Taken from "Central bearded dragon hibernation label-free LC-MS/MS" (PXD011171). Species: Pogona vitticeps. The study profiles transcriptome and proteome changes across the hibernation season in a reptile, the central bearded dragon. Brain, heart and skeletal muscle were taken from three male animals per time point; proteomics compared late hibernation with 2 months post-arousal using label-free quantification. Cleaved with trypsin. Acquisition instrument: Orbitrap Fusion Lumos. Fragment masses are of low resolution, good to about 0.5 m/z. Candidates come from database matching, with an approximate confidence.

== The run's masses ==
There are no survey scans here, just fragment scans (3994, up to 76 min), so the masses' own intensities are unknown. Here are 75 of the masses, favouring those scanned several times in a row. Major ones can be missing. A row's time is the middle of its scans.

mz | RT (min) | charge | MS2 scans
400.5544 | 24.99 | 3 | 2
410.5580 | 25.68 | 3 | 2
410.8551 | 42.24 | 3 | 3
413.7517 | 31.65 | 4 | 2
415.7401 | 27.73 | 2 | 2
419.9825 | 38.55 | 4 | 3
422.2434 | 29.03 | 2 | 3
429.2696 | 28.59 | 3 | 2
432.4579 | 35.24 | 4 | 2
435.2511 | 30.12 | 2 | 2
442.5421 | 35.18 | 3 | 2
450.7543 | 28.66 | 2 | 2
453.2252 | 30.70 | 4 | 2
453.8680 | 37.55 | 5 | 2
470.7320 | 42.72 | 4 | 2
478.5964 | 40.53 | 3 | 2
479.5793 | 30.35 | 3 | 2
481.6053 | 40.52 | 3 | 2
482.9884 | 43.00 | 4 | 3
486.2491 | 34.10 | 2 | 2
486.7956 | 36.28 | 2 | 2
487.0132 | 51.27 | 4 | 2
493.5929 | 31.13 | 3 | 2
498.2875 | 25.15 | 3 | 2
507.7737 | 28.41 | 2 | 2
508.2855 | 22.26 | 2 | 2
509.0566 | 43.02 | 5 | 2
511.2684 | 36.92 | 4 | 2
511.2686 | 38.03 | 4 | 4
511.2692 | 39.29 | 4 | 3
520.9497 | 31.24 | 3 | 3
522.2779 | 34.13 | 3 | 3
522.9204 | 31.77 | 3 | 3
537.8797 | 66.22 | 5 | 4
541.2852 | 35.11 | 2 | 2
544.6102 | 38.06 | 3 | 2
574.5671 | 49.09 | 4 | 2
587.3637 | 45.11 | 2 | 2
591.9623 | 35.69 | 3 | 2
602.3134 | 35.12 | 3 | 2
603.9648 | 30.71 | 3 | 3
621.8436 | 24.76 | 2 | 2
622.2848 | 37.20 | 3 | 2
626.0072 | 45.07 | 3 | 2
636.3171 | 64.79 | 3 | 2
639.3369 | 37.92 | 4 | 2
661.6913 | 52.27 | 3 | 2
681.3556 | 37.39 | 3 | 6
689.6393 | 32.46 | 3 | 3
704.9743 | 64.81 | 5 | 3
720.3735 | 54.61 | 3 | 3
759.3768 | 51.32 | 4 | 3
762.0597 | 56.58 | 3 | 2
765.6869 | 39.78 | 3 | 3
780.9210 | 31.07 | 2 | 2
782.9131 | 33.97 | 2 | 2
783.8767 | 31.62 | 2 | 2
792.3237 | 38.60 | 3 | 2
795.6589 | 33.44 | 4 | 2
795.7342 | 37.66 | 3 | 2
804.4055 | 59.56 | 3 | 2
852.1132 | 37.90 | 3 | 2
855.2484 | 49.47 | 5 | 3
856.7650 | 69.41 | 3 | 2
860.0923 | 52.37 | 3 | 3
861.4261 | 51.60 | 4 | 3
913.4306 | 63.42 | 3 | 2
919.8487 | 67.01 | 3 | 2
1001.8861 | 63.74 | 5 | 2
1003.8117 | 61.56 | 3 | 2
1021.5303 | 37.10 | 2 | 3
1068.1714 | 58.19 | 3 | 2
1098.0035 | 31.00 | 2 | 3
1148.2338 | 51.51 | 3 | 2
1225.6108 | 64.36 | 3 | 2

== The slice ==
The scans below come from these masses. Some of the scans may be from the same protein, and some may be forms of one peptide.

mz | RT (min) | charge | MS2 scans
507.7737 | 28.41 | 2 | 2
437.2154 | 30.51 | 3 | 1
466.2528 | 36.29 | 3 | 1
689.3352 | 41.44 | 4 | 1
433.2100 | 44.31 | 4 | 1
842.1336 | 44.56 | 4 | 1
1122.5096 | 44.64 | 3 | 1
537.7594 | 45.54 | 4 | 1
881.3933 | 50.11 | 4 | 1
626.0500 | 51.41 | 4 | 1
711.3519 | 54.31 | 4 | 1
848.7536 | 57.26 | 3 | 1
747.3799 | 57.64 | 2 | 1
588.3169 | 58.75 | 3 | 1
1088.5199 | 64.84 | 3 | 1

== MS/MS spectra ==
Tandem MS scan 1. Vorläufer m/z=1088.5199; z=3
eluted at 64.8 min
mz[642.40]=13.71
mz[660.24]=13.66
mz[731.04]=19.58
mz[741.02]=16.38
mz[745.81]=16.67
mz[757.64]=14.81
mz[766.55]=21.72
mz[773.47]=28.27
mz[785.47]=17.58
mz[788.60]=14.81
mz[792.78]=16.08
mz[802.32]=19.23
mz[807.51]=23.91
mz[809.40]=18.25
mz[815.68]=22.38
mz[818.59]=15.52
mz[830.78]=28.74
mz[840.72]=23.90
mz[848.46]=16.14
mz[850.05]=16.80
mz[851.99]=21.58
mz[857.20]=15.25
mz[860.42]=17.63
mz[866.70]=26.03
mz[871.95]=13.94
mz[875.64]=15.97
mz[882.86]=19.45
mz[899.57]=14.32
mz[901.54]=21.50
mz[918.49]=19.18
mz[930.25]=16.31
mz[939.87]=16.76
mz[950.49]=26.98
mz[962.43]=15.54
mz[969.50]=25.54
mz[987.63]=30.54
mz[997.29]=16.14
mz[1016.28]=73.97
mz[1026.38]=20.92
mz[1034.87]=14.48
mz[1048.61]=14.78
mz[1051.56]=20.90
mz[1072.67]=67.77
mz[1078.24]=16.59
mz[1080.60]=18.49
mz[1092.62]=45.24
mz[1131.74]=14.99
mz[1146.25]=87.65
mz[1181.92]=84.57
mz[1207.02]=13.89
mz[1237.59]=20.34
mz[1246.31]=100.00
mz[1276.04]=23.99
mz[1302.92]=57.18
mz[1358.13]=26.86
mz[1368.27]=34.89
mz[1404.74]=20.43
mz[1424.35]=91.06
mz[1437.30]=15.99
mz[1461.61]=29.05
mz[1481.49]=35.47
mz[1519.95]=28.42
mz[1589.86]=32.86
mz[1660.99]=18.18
Labelled peaks:
1092.62	y10+
1589.86	y16+
1660.99	y17+ +A
866.70	y18++ +A
987.63	y22++
1016.28	y23++ +G
1072.67	y24++ +L
1146.25	y25++ +F
1181.92	y26++ +A
1246.31	y27++ +E
1302.92	y28++ +L
1481.49	y31++ +IDE
660.24	b6+
773.47	b7+ +L
642.40	b6-H2O+
1404.74	y13+ or b14+
Suggested sequence: SSQIDELEAFLGGGGAAAAGGPSKPRGGGDYEEL (99%)

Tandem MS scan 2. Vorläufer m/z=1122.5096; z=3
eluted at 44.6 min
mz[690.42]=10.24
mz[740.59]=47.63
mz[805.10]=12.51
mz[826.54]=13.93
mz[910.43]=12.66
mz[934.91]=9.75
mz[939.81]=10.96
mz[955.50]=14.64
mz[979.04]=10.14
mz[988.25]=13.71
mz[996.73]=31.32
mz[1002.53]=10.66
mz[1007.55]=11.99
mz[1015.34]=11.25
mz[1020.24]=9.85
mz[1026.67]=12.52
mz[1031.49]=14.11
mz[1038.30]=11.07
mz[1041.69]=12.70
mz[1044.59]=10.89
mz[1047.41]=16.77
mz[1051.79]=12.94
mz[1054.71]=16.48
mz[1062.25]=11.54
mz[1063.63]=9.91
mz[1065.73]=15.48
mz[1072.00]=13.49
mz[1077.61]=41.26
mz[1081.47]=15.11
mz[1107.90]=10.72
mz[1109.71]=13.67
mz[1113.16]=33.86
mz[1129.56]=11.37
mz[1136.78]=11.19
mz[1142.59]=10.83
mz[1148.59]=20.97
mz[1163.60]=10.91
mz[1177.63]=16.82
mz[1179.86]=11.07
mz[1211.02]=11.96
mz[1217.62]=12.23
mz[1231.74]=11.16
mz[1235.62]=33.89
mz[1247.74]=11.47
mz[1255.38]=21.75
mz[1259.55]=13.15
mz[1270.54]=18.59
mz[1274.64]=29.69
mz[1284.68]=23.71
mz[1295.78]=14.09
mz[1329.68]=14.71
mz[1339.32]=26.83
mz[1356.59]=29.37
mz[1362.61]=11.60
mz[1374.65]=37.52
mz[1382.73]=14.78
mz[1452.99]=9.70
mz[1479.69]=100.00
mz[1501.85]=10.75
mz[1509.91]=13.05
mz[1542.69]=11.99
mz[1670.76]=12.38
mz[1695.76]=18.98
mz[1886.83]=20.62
Labelled peaks:
690.42	y5+
1077.61	y9+
1148.59	y10+ +A
1235.62	y11+ +S
1382.73	y12+ +F
1479.69	y13+ +P
740.59	y13++
1695.76	y15+ +SE
996.73	y18++ +PAQ
1270.54	y23++
1339.32	y24++ +H
826.54	b8+
1142.59	b11+ +QST
1374.65	b13+ +MT
1542.69	b15+ +PA
1670.76	b16+ +Q
1886.83	b18+ +SE
1109.71	b21++ +PFS
1002.53	y8-H2O+
1356.59	b13-H2O+
934.91	b18-H2O++
1329.68	b26-H2O++
805.10	y14++ or y22+++
Suggested sequence: TNSDSALHQSTMTPAQSEPFSAGSQDMQQKR (99%)

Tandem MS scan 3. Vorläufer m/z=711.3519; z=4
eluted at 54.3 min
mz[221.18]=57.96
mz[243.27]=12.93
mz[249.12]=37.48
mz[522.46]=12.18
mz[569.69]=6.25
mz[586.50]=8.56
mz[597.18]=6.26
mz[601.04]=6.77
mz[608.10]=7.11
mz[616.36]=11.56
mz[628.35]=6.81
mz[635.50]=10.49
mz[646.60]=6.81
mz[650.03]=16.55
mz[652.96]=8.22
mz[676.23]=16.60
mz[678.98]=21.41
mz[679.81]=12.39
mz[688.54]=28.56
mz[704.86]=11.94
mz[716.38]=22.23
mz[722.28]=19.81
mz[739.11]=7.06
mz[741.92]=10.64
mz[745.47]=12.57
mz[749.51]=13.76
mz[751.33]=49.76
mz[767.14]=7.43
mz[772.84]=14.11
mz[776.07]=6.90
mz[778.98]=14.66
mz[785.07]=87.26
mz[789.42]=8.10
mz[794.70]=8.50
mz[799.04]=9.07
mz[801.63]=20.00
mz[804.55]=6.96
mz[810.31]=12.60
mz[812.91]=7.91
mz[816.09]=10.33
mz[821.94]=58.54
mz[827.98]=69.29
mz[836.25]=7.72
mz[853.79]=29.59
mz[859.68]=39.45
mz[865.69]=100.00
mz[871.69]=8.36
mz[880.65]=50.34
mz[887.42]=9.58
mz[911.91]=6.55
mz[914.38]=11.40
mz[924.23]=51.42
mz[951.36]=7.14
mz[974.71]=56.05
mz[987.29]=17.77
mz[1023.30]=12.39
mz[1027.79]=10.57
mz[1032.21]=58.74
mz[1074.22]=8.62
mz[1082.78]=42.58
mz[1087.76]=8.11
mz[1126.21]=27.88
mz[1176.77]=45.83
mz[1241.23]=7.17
Labelled peaks:
646.60	y6+
522.46	y9++ +KRL
801.63	y13++
880.65	y15++ +GT
924.23	y16++ +S
616.36	y16+++
974.71	y17++ +T
650.03	y17+++
1032.21	y18++ +D
688.54	y18+++
1082.78	y19++ +T
722.28	y19+++
1126.21	y20++ +S
751.33	y20+++
1176.77	y21++ +T
785.07	y21+++
1241.23	y22++ +E
827.98	y22+++
865.69	y23+++ +L
249.12	b2+ +TF
836.25	b15++
628.35	y6-H2O+
871.69	y15-H2O++
221.18	a2+
Suggested sequence: TFLETSTDTSGTNEWEKRLSTSPVR (99%)

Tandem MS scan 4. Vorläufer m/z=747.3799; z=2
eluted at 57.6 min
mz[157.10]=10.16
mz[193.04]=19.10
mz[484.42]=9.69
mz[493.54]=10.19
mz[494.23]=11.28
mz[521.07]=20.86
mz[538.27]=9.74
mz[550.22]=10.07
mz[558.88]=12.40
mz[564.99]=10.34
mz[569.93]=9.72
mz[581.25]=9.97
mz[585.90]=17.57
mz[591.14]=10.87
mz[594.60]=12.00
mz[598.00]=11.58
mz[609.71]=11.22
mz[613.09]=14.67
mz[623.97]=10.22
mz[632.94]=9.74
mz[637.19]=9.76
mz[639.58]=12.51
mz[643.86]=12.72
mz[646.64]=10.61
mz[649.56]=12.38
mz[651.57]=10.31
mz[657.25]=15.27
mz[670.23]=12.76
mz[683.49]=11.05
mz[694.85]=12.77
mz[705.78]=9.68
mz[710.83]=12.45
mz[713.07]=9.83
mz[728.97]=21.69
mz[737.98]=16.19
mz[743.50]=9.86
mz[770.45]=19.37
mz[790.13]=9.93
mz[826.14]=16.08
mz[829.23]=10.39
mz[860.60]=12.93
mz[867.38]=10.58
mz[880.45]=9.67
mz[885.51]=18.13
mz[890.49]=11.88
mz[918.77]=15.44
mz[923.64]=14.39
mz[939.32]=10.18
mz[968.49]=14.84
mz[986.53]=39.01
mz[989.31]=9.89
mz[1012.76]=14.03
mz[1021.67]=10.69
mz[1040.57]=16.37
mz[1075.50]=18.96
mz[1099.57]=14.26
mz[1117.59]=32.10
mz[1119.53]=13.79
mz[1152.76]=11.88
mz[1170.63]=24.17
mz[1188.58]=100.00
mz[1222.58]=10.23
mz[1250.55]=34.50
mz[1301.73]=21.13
Labelled peaks:
193.04	y2+ +SS
657.25	b6+
770.45	b7+ +I
885.51	b8+ +D
986.53	b9+ +T
1117.59	b10+ +M
1188.58	b11+ +A
1301.73	b12+ +L
867.38	b8-H2O+
968.49	b9-H2O+
1099.57	b10-H2O+
1170.63	b11-H2O+
694.85	b13++ or y13-H2O++
Suggested sequence: SKLEQAIDTMALSS (99%)

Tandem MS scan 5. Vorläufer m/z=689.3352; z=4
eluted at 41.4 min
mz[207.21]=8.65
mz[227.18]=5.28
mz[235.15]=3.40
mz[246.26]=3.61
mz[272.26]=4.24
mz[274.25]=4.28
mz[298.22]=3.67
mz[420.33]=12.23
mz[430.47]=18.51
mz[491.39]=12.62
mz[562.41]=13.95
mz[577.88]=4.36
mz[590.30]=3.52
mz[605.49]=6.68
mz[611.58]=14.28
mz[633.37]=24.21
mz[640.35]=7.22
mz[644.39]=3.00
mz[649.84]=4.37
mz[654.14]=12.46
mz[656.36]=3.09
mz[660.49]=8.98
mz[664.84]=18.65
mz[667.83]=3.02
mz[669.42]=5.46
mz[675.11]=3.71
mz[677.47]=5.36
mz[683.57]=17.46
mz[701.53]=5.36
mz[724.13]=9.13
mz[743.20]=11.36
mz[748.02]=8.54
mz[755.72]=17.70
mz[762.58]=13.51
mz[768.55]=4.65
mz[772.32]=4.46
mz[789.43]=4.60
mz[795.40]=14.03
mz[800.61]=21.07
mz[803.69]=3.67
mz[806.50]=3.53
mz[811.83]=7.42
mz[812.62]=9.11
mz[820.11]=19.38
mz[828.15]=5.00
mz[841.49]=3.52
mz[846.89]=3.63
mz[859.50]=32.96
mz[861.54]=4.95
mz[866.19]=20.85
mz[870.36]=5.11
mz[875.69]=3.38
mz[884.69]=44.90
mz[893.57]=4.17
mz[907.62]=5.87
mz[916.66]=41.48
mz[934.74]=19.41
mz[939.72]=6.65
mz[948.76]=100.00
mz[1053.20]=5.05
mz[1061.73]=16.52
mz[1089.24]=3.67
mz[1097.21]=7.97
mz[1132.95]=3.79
Labelled peaks:
420.33	y4+
491.39	y5+ +A
562.41	y6+ +A
633.37	y7+ +A
762.58	y8+ +E
859.50	y9+ +P
430.47	y9++
934.74	y17++
274.25	b2+ +SW
820.11	b14++
884.69	b15++ +E
948.76	b16++ +Q
1061.73	b18++ +PE
1097.21	b19++ +A
841.49	y9-H2O+
755.72	b13++ or b20+++
Suggested sequence: SWAAGREERQPLQEEQPEAAAGTSR (99%)

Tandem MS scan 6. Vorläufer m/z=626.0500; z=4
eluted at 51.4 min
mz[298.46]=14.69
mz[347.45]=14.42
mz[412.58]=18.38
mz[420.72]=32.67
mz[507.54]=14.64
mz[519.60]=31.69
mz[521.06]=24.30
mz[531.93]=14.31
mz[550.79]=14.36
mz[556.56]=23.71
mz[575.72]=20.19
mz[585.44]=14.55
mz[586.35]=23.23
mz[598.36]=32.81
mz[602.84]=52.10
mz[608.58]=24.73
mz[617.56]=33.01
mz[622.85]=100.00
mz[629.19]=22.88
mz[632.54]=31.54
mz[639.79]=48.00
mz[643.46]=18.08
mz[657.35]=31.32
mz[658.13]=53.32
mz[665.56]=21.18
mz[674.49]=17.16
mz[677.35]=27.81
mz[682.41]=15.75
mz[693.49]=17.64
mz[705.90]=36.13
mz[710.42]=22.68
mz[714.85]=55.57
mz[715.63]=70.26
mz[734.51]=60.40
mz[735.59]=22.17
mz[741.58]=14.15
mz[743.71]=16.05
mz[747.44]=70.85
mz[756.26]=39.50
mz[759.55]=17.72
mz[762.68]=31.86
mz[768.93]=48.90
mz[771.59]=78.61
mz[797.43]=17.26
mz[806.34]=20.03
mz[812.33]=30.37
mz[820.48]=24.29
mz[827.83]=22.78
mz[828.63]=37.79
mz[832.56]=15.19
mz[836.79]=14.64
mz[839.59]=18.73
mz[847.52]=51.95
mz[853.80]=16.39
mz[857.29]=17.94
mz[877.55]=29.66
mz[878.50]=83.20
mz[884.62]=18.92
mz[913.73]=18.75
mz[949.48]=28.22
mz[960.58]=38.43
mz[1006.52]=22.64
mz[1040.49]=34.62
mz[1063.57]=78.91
Labelled peaks:
820.48	y6+
877.55	y7+ +G
1040.49	y8+ +Y
521.06	y8++
585.44	y9++ +E
629.19	y10++ +S
657.35	y11++ +G
714.85	y12++ +D
771.59	y13++ +L
827.83	y14++ +L
884.62	y15++ +I
734.51	b6+
847.52	b7+ +I
960.58	b8+ +L
643.46	y5-NH3+
832.56	b15-H2O++
735.59	b6+ iso1
Suggested sequence: SMQC(+57.02)KVILLDGSEYGC(+57.02)EVEKR (99%)

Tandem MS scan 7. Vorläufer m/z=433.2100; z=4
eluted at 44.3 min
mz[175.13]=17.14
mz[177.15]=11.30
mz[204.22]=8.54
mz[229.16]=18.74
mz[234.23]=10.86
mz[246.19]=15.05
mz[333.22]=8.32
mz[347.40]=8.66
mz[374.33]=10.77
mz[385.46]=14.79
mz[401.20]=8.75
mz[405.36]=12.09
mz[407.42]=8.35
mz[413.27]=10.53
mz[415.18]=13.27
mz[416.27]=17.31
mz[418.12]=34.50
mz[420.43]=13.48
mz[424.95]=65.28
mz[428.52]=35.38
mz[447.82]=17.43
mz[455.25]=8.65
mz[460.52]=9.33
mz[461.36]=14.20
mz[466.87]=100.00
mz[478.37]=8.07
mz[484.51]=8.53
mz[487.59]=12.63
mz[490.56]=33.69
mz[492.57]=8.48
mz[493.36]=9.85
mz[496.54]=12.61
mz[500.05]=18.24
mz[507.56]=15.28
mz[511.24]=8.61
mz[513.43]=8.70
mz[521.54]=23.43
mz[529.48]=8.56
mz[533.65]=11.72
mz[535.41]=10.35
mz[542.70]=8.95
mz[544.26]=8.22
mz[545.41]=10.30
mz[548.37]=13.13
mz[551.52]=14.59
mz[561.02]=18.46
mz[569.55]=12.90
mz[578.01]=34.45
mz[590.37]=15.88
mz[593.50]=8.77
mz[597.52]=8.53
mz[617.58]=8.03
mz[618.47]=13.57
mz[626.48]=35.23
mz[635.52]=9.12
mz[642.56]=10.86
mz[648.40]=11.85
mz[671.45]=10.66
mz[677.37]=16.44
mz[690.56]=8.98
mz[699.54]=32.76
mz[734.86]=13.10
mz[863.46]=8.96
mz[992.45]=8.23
Labelled peaks:
204.22	y2+ +GK
461.36	y4+ +KE
590.37	y5+ +E
677.37	y6+ +S
863.46	y7+ +W
992.45	y8+ +E
561.02	y9++ +K
642.56	y10++ +Y
734.86	y13++ +AGG
490.56	y13+++
635.52	b11++
626.48	b11-H2O++
234.23	a2+
333.22	y3+ or b3+
466.87	y12+++ or b12+++
690.56	b12-H2O++ or y12-H2O++
699.54	y12++ or b12++
Suggested sequence: NFAGGYKEWSEKEGK (99%)

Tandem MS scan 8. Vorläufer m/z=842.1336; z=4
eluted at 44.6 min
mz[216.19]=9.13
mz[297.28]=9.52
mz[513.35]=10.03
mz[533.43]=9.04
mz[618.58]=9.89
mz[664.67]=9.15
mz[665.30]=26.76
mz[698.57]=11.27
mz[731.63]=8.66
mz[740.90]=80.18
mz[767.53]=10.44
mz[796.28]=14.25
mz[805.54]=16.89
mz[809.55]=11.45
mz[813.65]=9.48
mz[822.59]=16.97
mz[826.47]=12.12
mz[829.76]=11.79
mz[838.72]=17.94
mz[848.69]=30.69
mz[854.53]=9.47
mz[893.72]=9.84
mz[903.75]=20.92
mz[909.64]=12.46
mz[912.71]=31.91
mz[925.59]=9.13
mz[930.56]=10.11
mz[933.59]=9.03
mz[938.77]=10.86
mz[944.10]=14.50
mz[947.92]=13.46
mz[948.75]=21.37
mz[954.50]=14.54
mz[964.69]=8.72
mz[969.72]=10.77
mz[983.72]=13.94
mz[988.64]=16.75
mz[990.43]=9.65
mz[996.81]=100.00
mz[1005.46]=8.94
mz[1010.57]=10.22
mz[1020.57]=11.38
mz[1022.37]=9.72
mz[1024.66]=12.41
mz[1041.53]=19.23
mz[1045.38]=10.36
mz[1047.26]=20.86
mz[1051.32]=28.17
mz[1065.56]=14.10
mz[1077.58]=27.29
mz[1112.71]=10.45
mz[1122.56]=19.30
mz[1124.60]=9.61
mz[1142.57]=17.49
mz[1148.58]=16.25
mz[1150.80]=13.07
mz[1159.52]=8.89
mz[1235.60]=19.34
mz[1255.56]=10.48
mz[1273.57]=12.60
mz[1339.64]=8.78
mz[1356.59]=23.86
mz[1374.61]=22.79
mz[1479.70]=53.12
The same neutral mass as scan 2, in a different charge state and at about the same time. Shared peaks include scan 2's b8+, b11+, b13+, y9+, y10+, y11+, y13+ and y18++.
Labelled peaks:
805.54	y6+
933.59	y7+ +Q
1020.57	y8+ +S
1077.58	y9+ +G
1148.58	y10+ +A
1235.60	y11+ +S
618.58	y11++
1479.70	y13+ +PF
848.69	y15++ +SE
912.71	y16++ +Q
947.92	y17++ +A
996.81	y18++ +P
1047.26	y19++ +T
698.57	y19+++
1112.71	y20++ +M
216.19	b2+ +TN
826.47	b8+
954.50	b9+ +Q
1041.53	b10+ +S
1142.57	b11+ +T
1273.57	b12+ +M
1374.61	b13+ +T
944.10	b18++
1124.60	b11-H2O+
1255.56	b12-H2O+
1356.59	b13-H2O+
983.72	b19-H2O++ or y27+++
Suggested sequence: TNSDSALHQSTMTPAQSEPFSAGSQDMQQKR (99%)

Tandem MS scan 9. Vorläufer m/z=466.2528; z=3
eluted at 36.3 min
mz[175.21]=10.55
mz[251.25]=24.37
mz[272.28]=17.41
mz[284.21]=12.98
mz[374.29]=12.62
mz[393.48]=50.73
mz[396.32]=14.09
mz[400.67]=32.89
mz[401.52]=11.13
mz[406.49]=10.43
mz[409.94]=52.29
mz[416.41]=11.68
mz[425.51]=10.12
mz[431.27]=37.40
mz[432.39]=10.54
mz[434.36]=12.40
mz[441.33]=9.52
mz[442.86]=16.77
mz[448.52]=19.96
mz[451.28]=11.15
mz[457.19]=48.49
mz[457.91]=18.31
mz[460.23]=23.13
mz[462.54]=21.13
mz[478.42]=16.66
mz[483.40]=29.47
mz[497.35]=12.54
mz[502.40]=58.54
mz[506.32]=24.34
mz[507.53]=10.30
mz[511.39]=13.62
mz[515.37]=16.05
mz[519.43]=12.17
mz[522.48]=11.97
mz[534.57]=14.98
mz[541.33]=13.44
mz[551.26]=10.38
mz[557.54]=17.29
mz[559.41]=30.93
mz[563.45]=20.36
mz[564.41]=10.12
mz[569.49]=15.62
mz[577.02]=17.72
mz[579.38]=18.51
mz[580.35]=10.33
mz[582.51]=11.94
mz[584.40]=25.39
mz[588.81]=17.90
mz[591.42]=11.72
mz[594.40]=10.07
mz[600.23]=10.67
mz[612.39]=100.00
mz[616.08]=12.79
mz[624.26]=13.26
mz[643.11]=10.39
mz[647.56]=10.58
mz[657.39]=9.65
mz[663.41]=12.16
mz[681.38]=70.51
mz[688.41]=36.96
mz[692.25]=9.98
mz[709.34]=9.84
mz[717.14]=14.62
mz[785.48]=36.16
Labelled peaks:
374.29	y3+ +ARK
431.27	y4+ +G
502.40	y5+ +A
688.41	y6+ +W
785.48	y7+ +P
393.48	y7++
457.91	y8++ +E
396.32	b4+
483.40	b5+ +S
612.39	b6+ +E
709.34	b7+ +P
448.52	b8++ +W
432.39	y4+ iso1
Suggested sequence: RAPASEPWAGARK (99%)

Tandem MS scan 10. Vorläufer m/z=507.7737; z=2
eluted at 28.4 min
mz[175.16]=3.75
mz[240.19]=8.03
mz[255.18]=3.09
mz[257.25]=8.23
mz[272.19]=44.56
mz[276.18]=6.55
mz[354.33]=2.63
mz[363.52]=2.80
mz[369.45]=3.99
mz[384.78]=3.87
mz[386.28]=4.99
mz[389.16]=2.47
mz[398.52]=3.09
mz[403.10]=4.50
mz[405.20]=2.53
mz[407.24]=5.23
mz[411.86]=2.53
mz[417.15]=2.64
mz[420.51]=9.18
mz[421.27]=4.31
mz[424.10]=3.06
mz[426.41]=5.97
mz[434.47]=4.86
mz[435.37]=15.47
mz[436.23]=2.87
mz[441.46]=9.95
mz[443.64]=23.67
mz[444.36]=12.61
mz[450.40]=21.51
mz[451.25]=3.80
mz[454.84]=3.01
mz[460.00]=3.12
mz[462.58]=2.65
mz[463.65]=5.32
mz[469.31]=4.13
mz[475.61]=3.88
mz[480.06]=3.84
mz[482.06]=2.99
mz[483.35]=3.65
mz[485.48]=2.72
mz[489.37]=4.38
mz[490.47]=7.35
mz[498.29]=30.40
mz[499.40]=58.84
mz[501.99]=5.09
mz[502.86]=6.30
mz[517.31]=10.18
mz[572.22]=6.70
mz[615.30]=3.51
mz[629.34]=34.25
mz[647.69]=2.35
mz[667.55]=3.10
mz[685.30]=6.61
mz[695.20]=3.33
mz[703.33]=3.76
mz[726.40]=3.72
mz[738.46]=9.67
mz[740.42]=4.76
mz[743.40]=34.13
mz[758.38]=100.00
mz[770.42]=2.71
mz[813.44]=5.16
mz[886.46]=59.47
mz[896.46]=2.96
Labelled peaks:
175.16	y1+ +R
272.19	y2+ +P
498.29	y4+ +PE
629.34	y5+ +M
758.38	y6+ +E
886.46	y7+ +K
443.64	y7++
257.25	b2+ +KK
386.28	b3+ +E
517.31	b4+ +M
743.40	b6+ +PE
255.18	y2-NH3+
740.42	y6-H2O+
240.19	b2-NH3+
726.40	b6-NH3+
Suggested sequence: KKEMPEPR (99%)

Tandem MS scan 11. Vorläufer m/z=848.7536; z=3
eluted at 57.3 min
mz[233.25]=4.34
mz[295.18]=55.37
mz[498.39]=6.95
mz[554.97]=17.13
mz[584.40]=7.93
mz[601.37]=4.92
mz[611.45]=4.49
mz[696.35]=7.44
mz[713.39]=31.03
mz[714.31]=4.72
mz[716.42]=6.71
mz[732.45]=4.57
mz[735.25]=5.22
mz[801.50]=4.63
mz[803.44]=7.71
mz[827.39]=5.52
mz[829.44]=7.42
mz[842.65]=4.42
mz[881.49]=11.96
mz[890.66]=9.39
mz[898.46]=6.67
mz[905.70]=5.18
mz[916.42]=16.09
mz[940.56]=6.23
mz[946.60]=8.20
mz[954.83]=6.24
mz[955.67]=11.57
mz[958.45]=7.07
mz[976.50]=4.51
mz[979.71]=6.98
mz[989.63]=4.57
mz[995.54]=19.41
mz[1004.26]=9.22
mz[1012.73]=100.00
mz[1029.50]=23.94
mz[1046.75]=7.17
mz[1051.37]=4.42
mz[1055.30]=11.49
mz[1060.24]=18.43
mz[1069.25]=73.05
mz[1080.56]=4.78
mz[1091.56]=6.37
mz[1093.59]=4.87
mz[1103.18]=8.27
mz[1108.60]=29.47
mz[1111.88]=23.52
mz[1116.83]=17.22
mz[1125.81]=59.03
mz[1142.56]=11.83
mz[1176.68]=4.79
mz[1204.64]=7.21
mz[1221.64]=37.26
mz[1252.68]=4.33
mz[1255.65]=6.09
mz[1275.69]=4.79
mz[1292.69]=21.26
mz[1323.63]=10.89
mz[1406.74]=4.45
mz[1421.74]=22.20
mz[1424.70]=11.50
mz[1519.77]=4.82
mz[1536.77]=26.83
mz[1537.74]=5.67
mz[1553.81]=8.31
Labelled peaks:
295.18	y2+ +FE
1252.68	y10+
1323.63	y11+ +A
916.42	y16++
584.40	b6+
713.39	b7+ +E
881.49	b9+ +PA
995.54	b10+ +N
498.39	b10++
1108.60	b11+ +L
554.97	b11++
1221.64	b12+ +L
611.45	b12++
1292.69	b13+ +A
1421.74	b14+ +E
1536.77	b15+ +D
890.66	b17++ +KD
1012.73	b19++ +ED
1069.25	b20++ +L
1125.81	b21++ +L
696.35	b7-NH3+
1091.56	b11-NH3+
1204.64	b12-NH3+
1275.69	b13-NH3+
1519.77	b15-NH3+
1060.24	b20-H2O++
1116.83	b21-H2O++
714.31	b7+ iso1
1537.74	b15+ iso1
Suggested sequence: KAAGQQEPANLLAEDKDEDLLFE (99%)

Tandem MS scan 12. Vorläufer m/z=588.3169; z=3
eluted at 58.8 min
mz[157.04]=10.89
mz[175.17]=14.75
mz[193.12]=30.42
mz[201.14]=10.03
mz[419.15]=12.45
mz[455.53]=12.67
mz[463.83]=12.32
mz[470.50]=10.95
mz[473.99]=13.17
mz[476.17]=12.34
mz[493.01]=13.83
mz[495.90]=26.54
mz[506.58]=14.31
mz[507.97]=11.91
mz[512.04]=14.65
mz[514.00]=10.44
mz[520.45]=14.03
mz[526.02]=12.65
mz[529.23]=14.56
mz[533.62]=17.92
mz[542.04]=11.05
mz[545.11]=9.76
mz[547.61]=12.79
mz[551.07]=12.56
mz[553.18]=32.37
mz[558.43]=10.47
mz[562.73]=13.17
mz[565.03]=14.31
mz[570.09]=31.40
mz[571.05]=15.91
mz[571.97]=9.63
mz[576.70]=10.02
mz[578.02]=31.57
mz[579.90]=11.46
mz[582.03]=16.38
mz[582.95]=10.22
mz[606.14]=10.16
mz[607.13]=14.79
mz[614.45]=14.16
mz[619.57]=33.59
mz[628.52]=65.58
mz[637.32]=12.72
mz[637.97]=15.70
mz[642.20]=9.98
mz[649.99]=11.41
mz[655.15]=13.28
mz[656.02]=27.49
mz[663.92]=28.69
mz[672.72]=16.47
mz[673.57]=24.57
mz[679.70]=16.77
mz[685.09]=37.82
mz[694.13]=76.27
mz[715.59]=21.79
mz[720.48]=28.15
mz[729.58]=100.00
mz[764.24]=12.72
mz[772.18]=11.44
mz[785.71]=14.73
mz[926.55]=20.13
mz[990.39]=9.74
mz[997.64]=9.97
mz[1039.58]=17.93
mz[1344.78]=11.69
Compared with scan 4, the neutral mass is about 269.18 Da heavier. Recurring here: scan 4's y2+. Shifted by that mass: scan 4's b6+ to 926.55 (b8+ here), b7+ to 1039.58 (b9+ here).
Labelled peaks:
193.12	y2+ +SS
926.55	b8+
463.83	b8++
1039.58	b9+ +I
520.45	b9++
578.02	b10++ +D
628.52	b11++ +T
694.13	b12++ +M
729.58	b13++ +A
175.17	y2-H2O+
619.57	b11-H2O++
685.09	b12-H2O++
720.48	b13-H2O++
Suggested sequence: LRSKLEQAIDTMALSS (90%)

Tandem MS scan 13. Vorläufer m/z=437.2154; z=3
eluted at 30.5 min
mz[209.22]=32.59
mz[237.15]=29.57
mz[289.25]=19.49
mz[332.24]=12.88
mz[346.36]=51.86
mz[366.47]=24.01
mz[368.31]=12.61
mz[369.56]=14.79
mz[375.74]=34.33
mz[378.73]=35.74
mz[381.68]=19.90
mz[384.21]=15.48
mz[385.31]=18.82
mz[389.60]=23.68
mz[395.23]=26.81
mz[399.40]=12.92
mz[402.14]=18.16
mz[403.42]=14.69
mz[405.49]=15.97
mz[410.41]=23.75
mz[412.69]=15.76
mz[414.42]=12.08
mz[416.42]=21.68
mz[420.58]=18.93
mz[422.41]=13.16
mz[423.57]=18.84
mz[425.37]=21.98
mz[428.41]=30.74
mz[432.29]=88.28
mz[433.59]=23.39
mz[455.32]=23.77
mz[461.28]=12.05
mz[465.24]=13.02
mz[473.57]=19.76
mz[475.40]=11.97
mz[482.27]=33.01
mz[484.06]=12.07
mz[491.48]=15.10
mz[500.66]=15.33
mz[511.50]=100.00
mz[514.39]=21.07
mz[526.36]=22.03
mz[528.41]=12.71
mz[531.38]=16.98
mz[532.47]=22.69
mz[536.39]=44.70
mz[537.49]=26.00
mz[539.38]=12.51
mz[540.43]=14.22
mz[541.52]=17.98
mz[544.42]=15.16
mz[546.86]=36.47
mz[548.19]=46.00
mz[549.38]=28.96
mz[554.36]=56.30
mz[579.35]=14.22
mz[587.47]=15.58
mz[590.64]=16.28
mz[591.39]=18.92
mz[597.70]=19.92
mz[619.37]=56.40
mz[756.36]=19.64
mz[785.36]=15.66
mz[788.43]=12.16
Labelled peaks:
289.25	y3+ +AAK
461.28	y5+ +GD
548.19	y6+ +S
619.37	y7+ +A
756.36	y8+ +H
378.73	y8++
428.41	y9++ +V
237.15	b2+ +HV
368.31	b3+ +M
455.32	b4+ +S
554.36	b5+ +V
346.36	b6++ +H
381.68	b7++ +A
425.37	b8++ +S
511.50	b10++ +GD
546.86	b11++ +A
209.22	a2+
526.36	a5+
Suggested sequence: HVMSVHASGDAAK (99%)

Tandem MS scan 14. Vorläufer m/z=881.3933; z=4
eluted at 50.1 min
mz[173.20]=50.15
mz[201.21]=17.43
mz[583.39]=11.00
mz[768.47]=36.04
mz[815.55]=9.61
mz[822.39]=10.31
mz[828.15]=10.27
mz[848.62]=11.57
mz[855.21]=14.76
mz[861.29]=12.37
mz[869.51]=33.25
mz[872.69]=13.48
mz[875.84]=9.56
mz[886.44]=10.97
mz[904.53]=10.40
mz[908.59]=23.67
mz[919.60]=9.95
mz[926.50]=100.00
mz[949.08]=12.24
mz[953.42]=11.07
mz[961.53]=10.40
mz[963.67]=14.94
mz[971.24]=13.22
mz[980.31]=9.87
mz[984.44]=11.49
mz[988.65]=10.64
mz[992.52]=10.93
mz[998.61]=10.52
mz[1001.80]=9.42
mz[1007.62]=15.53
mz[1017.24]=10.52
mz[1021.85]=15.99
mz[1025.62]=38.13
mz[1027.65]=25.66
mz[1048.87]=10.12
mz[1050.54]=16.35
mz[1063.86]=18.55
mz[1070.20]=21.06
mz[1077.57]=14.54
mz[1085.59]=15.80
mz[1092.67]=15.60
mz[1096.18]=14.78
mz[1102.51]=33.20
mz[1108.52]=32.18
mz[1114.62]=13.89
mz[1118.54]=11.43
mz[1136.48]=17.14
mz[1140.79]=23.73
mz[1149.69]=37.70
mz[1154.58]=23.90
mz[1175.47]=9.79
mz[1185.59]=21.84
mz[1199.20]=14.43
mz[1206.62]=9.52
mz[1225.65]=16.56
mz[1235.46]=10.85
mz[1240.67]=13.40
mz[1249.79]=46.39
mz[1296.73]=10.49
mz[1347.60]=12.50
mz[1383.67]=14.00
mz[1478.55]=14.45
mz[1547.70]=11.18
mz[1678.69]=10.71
Labelled peaks:
583.39	y5+
768.47	y7+ +GQ
869.51	y8+ +T
926.50	y9+ +G
1025.62	y10+ +V
1154.58	y11+ +E
1225.65	y12+ +A
1296.73	y13+ +A
1383.67	y14+ +S
988.65	y19++
1108.52	y31+++
201.21	b2+ +SL
1547.70	b14+
1678.69	b15+ +M
961.53	b17++ +KD
1149.69	b21++
1249.79	b23++ +AE
1092.67	b31+++
908.59	y9-H2O+
1007.62	y10-H2O+
1140.79	b21-H2O++
1240.67	b23-H2O++
173.20	a2+
1070.20	y20++ or y30+++
Suggested sequence: SLDGASVNENHEMYMKDSMSAAEVGTGQYATTK (90%)

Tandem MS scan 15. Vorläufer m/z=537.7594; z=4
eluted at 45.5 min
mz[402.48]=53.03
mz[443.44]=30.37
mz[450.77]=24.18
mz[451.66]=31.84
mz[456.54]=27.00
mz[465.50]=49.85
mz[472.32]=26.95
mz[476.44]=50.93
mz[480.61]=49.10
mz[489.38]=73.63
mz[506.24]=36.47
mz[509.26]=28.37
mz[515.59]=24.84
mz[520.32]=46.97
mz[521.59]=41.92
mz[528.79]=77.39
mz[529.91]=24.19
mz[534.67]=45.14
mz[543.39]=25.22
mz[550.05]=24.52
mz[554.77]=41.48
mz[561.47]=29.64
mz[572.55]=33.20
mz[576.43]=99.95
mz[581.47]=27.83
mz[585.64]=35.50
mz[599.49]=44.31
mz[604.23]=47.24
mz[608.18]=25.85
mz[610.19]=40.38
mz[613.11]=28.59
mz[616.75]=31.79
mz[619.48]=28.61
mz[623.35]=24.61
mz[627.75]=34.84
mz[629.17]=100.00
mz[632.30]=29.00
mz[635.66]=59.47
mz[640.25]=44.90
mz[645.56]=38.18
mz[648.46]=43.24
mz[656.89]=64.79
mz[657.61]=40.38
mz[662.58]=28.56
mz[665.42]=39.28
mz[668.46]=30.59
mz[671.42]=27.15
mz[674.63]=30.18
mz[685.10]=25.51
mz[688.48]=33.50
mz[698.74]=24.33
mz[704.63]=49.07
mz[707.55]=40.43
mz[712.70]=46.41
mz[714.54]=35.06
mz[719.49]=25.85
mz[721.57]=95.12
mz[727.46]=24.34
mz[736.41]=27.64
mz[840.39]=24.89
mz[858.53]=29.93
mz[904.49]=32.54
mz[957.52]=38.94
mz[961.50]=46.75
Labelled peaks:
402.48	y4+
489.38	y5+ +S
576.43	y6+ +S
707.55	y7+ +M
476.44	y9++ +DE
957.52	y17++
727.46	b6+
599.49	b10++
656.89	b11++ +D
721.57	b12++ +E
472.32	y5-NH3+ or a4+
Suggested sequence: AYHQKVDQNLDEMSSGLGR (99%)

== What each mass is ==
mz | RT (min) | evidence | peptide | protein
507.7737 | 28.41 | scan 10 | KKEMPEPR | VGF
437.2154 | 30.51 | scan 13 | HVMSVHASGDAAK | EPB41L3
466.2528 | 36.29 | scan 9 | RAPASEPWAGARK | VGF
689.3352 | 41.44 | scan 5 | SWAAGREERQPLQEEQPEAAAGTSR | VGF
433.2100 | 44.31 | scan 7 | NFAGGYKEWSEKEGK | TSTD1
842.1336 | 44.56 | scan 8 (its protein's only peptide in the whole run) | TNSDSALHQSTMTPAQSEPFSAGSQDMQQKR | CRTC1 (rests on one peptide)
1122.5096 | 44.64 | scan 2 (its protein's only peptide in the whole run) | TNSDSALHQSTMTPAQSEPFSAGSQDMQQKR | CRTC1 (rests on one peptide)
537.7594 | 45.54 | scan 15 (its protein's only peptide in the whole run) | AYHQKVDQNLDEMSSGLGR | SNAP29 (rests on one peptide)
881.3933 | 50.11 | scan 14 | SLDGASVNENHEMYMKDSMSAAEVGTGQYATTK | EPB41L3
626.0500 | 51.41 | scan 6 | SMQC(+57.02)KVILLDGSEYGC(+57.02)EVEKR | EPB41L3
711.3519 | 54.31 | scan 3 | TFLETSTDTSGTNEWEKRLSTSPVR | EPB41L3
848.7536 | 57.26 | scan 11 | KAAGQQEPANLLAEDKDEDLLFE | ATP6V1D
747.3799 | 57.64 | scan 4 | SKLEQAIDTMALSS | PLXNA1
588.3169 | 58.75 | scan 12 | LRSKLEQAIDTMALSS | PLXNA1
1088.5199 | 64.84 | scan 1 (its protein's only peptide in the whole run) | SSQIDELEAFLGGGGAAAAGGPSKPRGGGDYEEL | RABL6 (rests on one peptide)

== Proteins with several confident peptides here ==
- Scans 3, 6, 13 and 14: 4 peptides of Band 4.1-like protein 3 isoform X1 (EPB41L3, A0A6J0TT08). These scans cover residues 113-133, 447-479, 782-806 and 1173-1185 of its 1405 residues.
- Scans 4 and 12: 2 peptides of Plexin-A1 isoform X1 (PLXNA1, A0A6J0U8F1). These scans cover residues 1890-1905 of its 1905 residues.
- Scans 5, 9 and 10: 3 peptides of Neurosecretory protein VGF (VGF, A0A6J0TCD3). These scans cover residues 208-232, 290-302 and 465-472 of its 610 residues.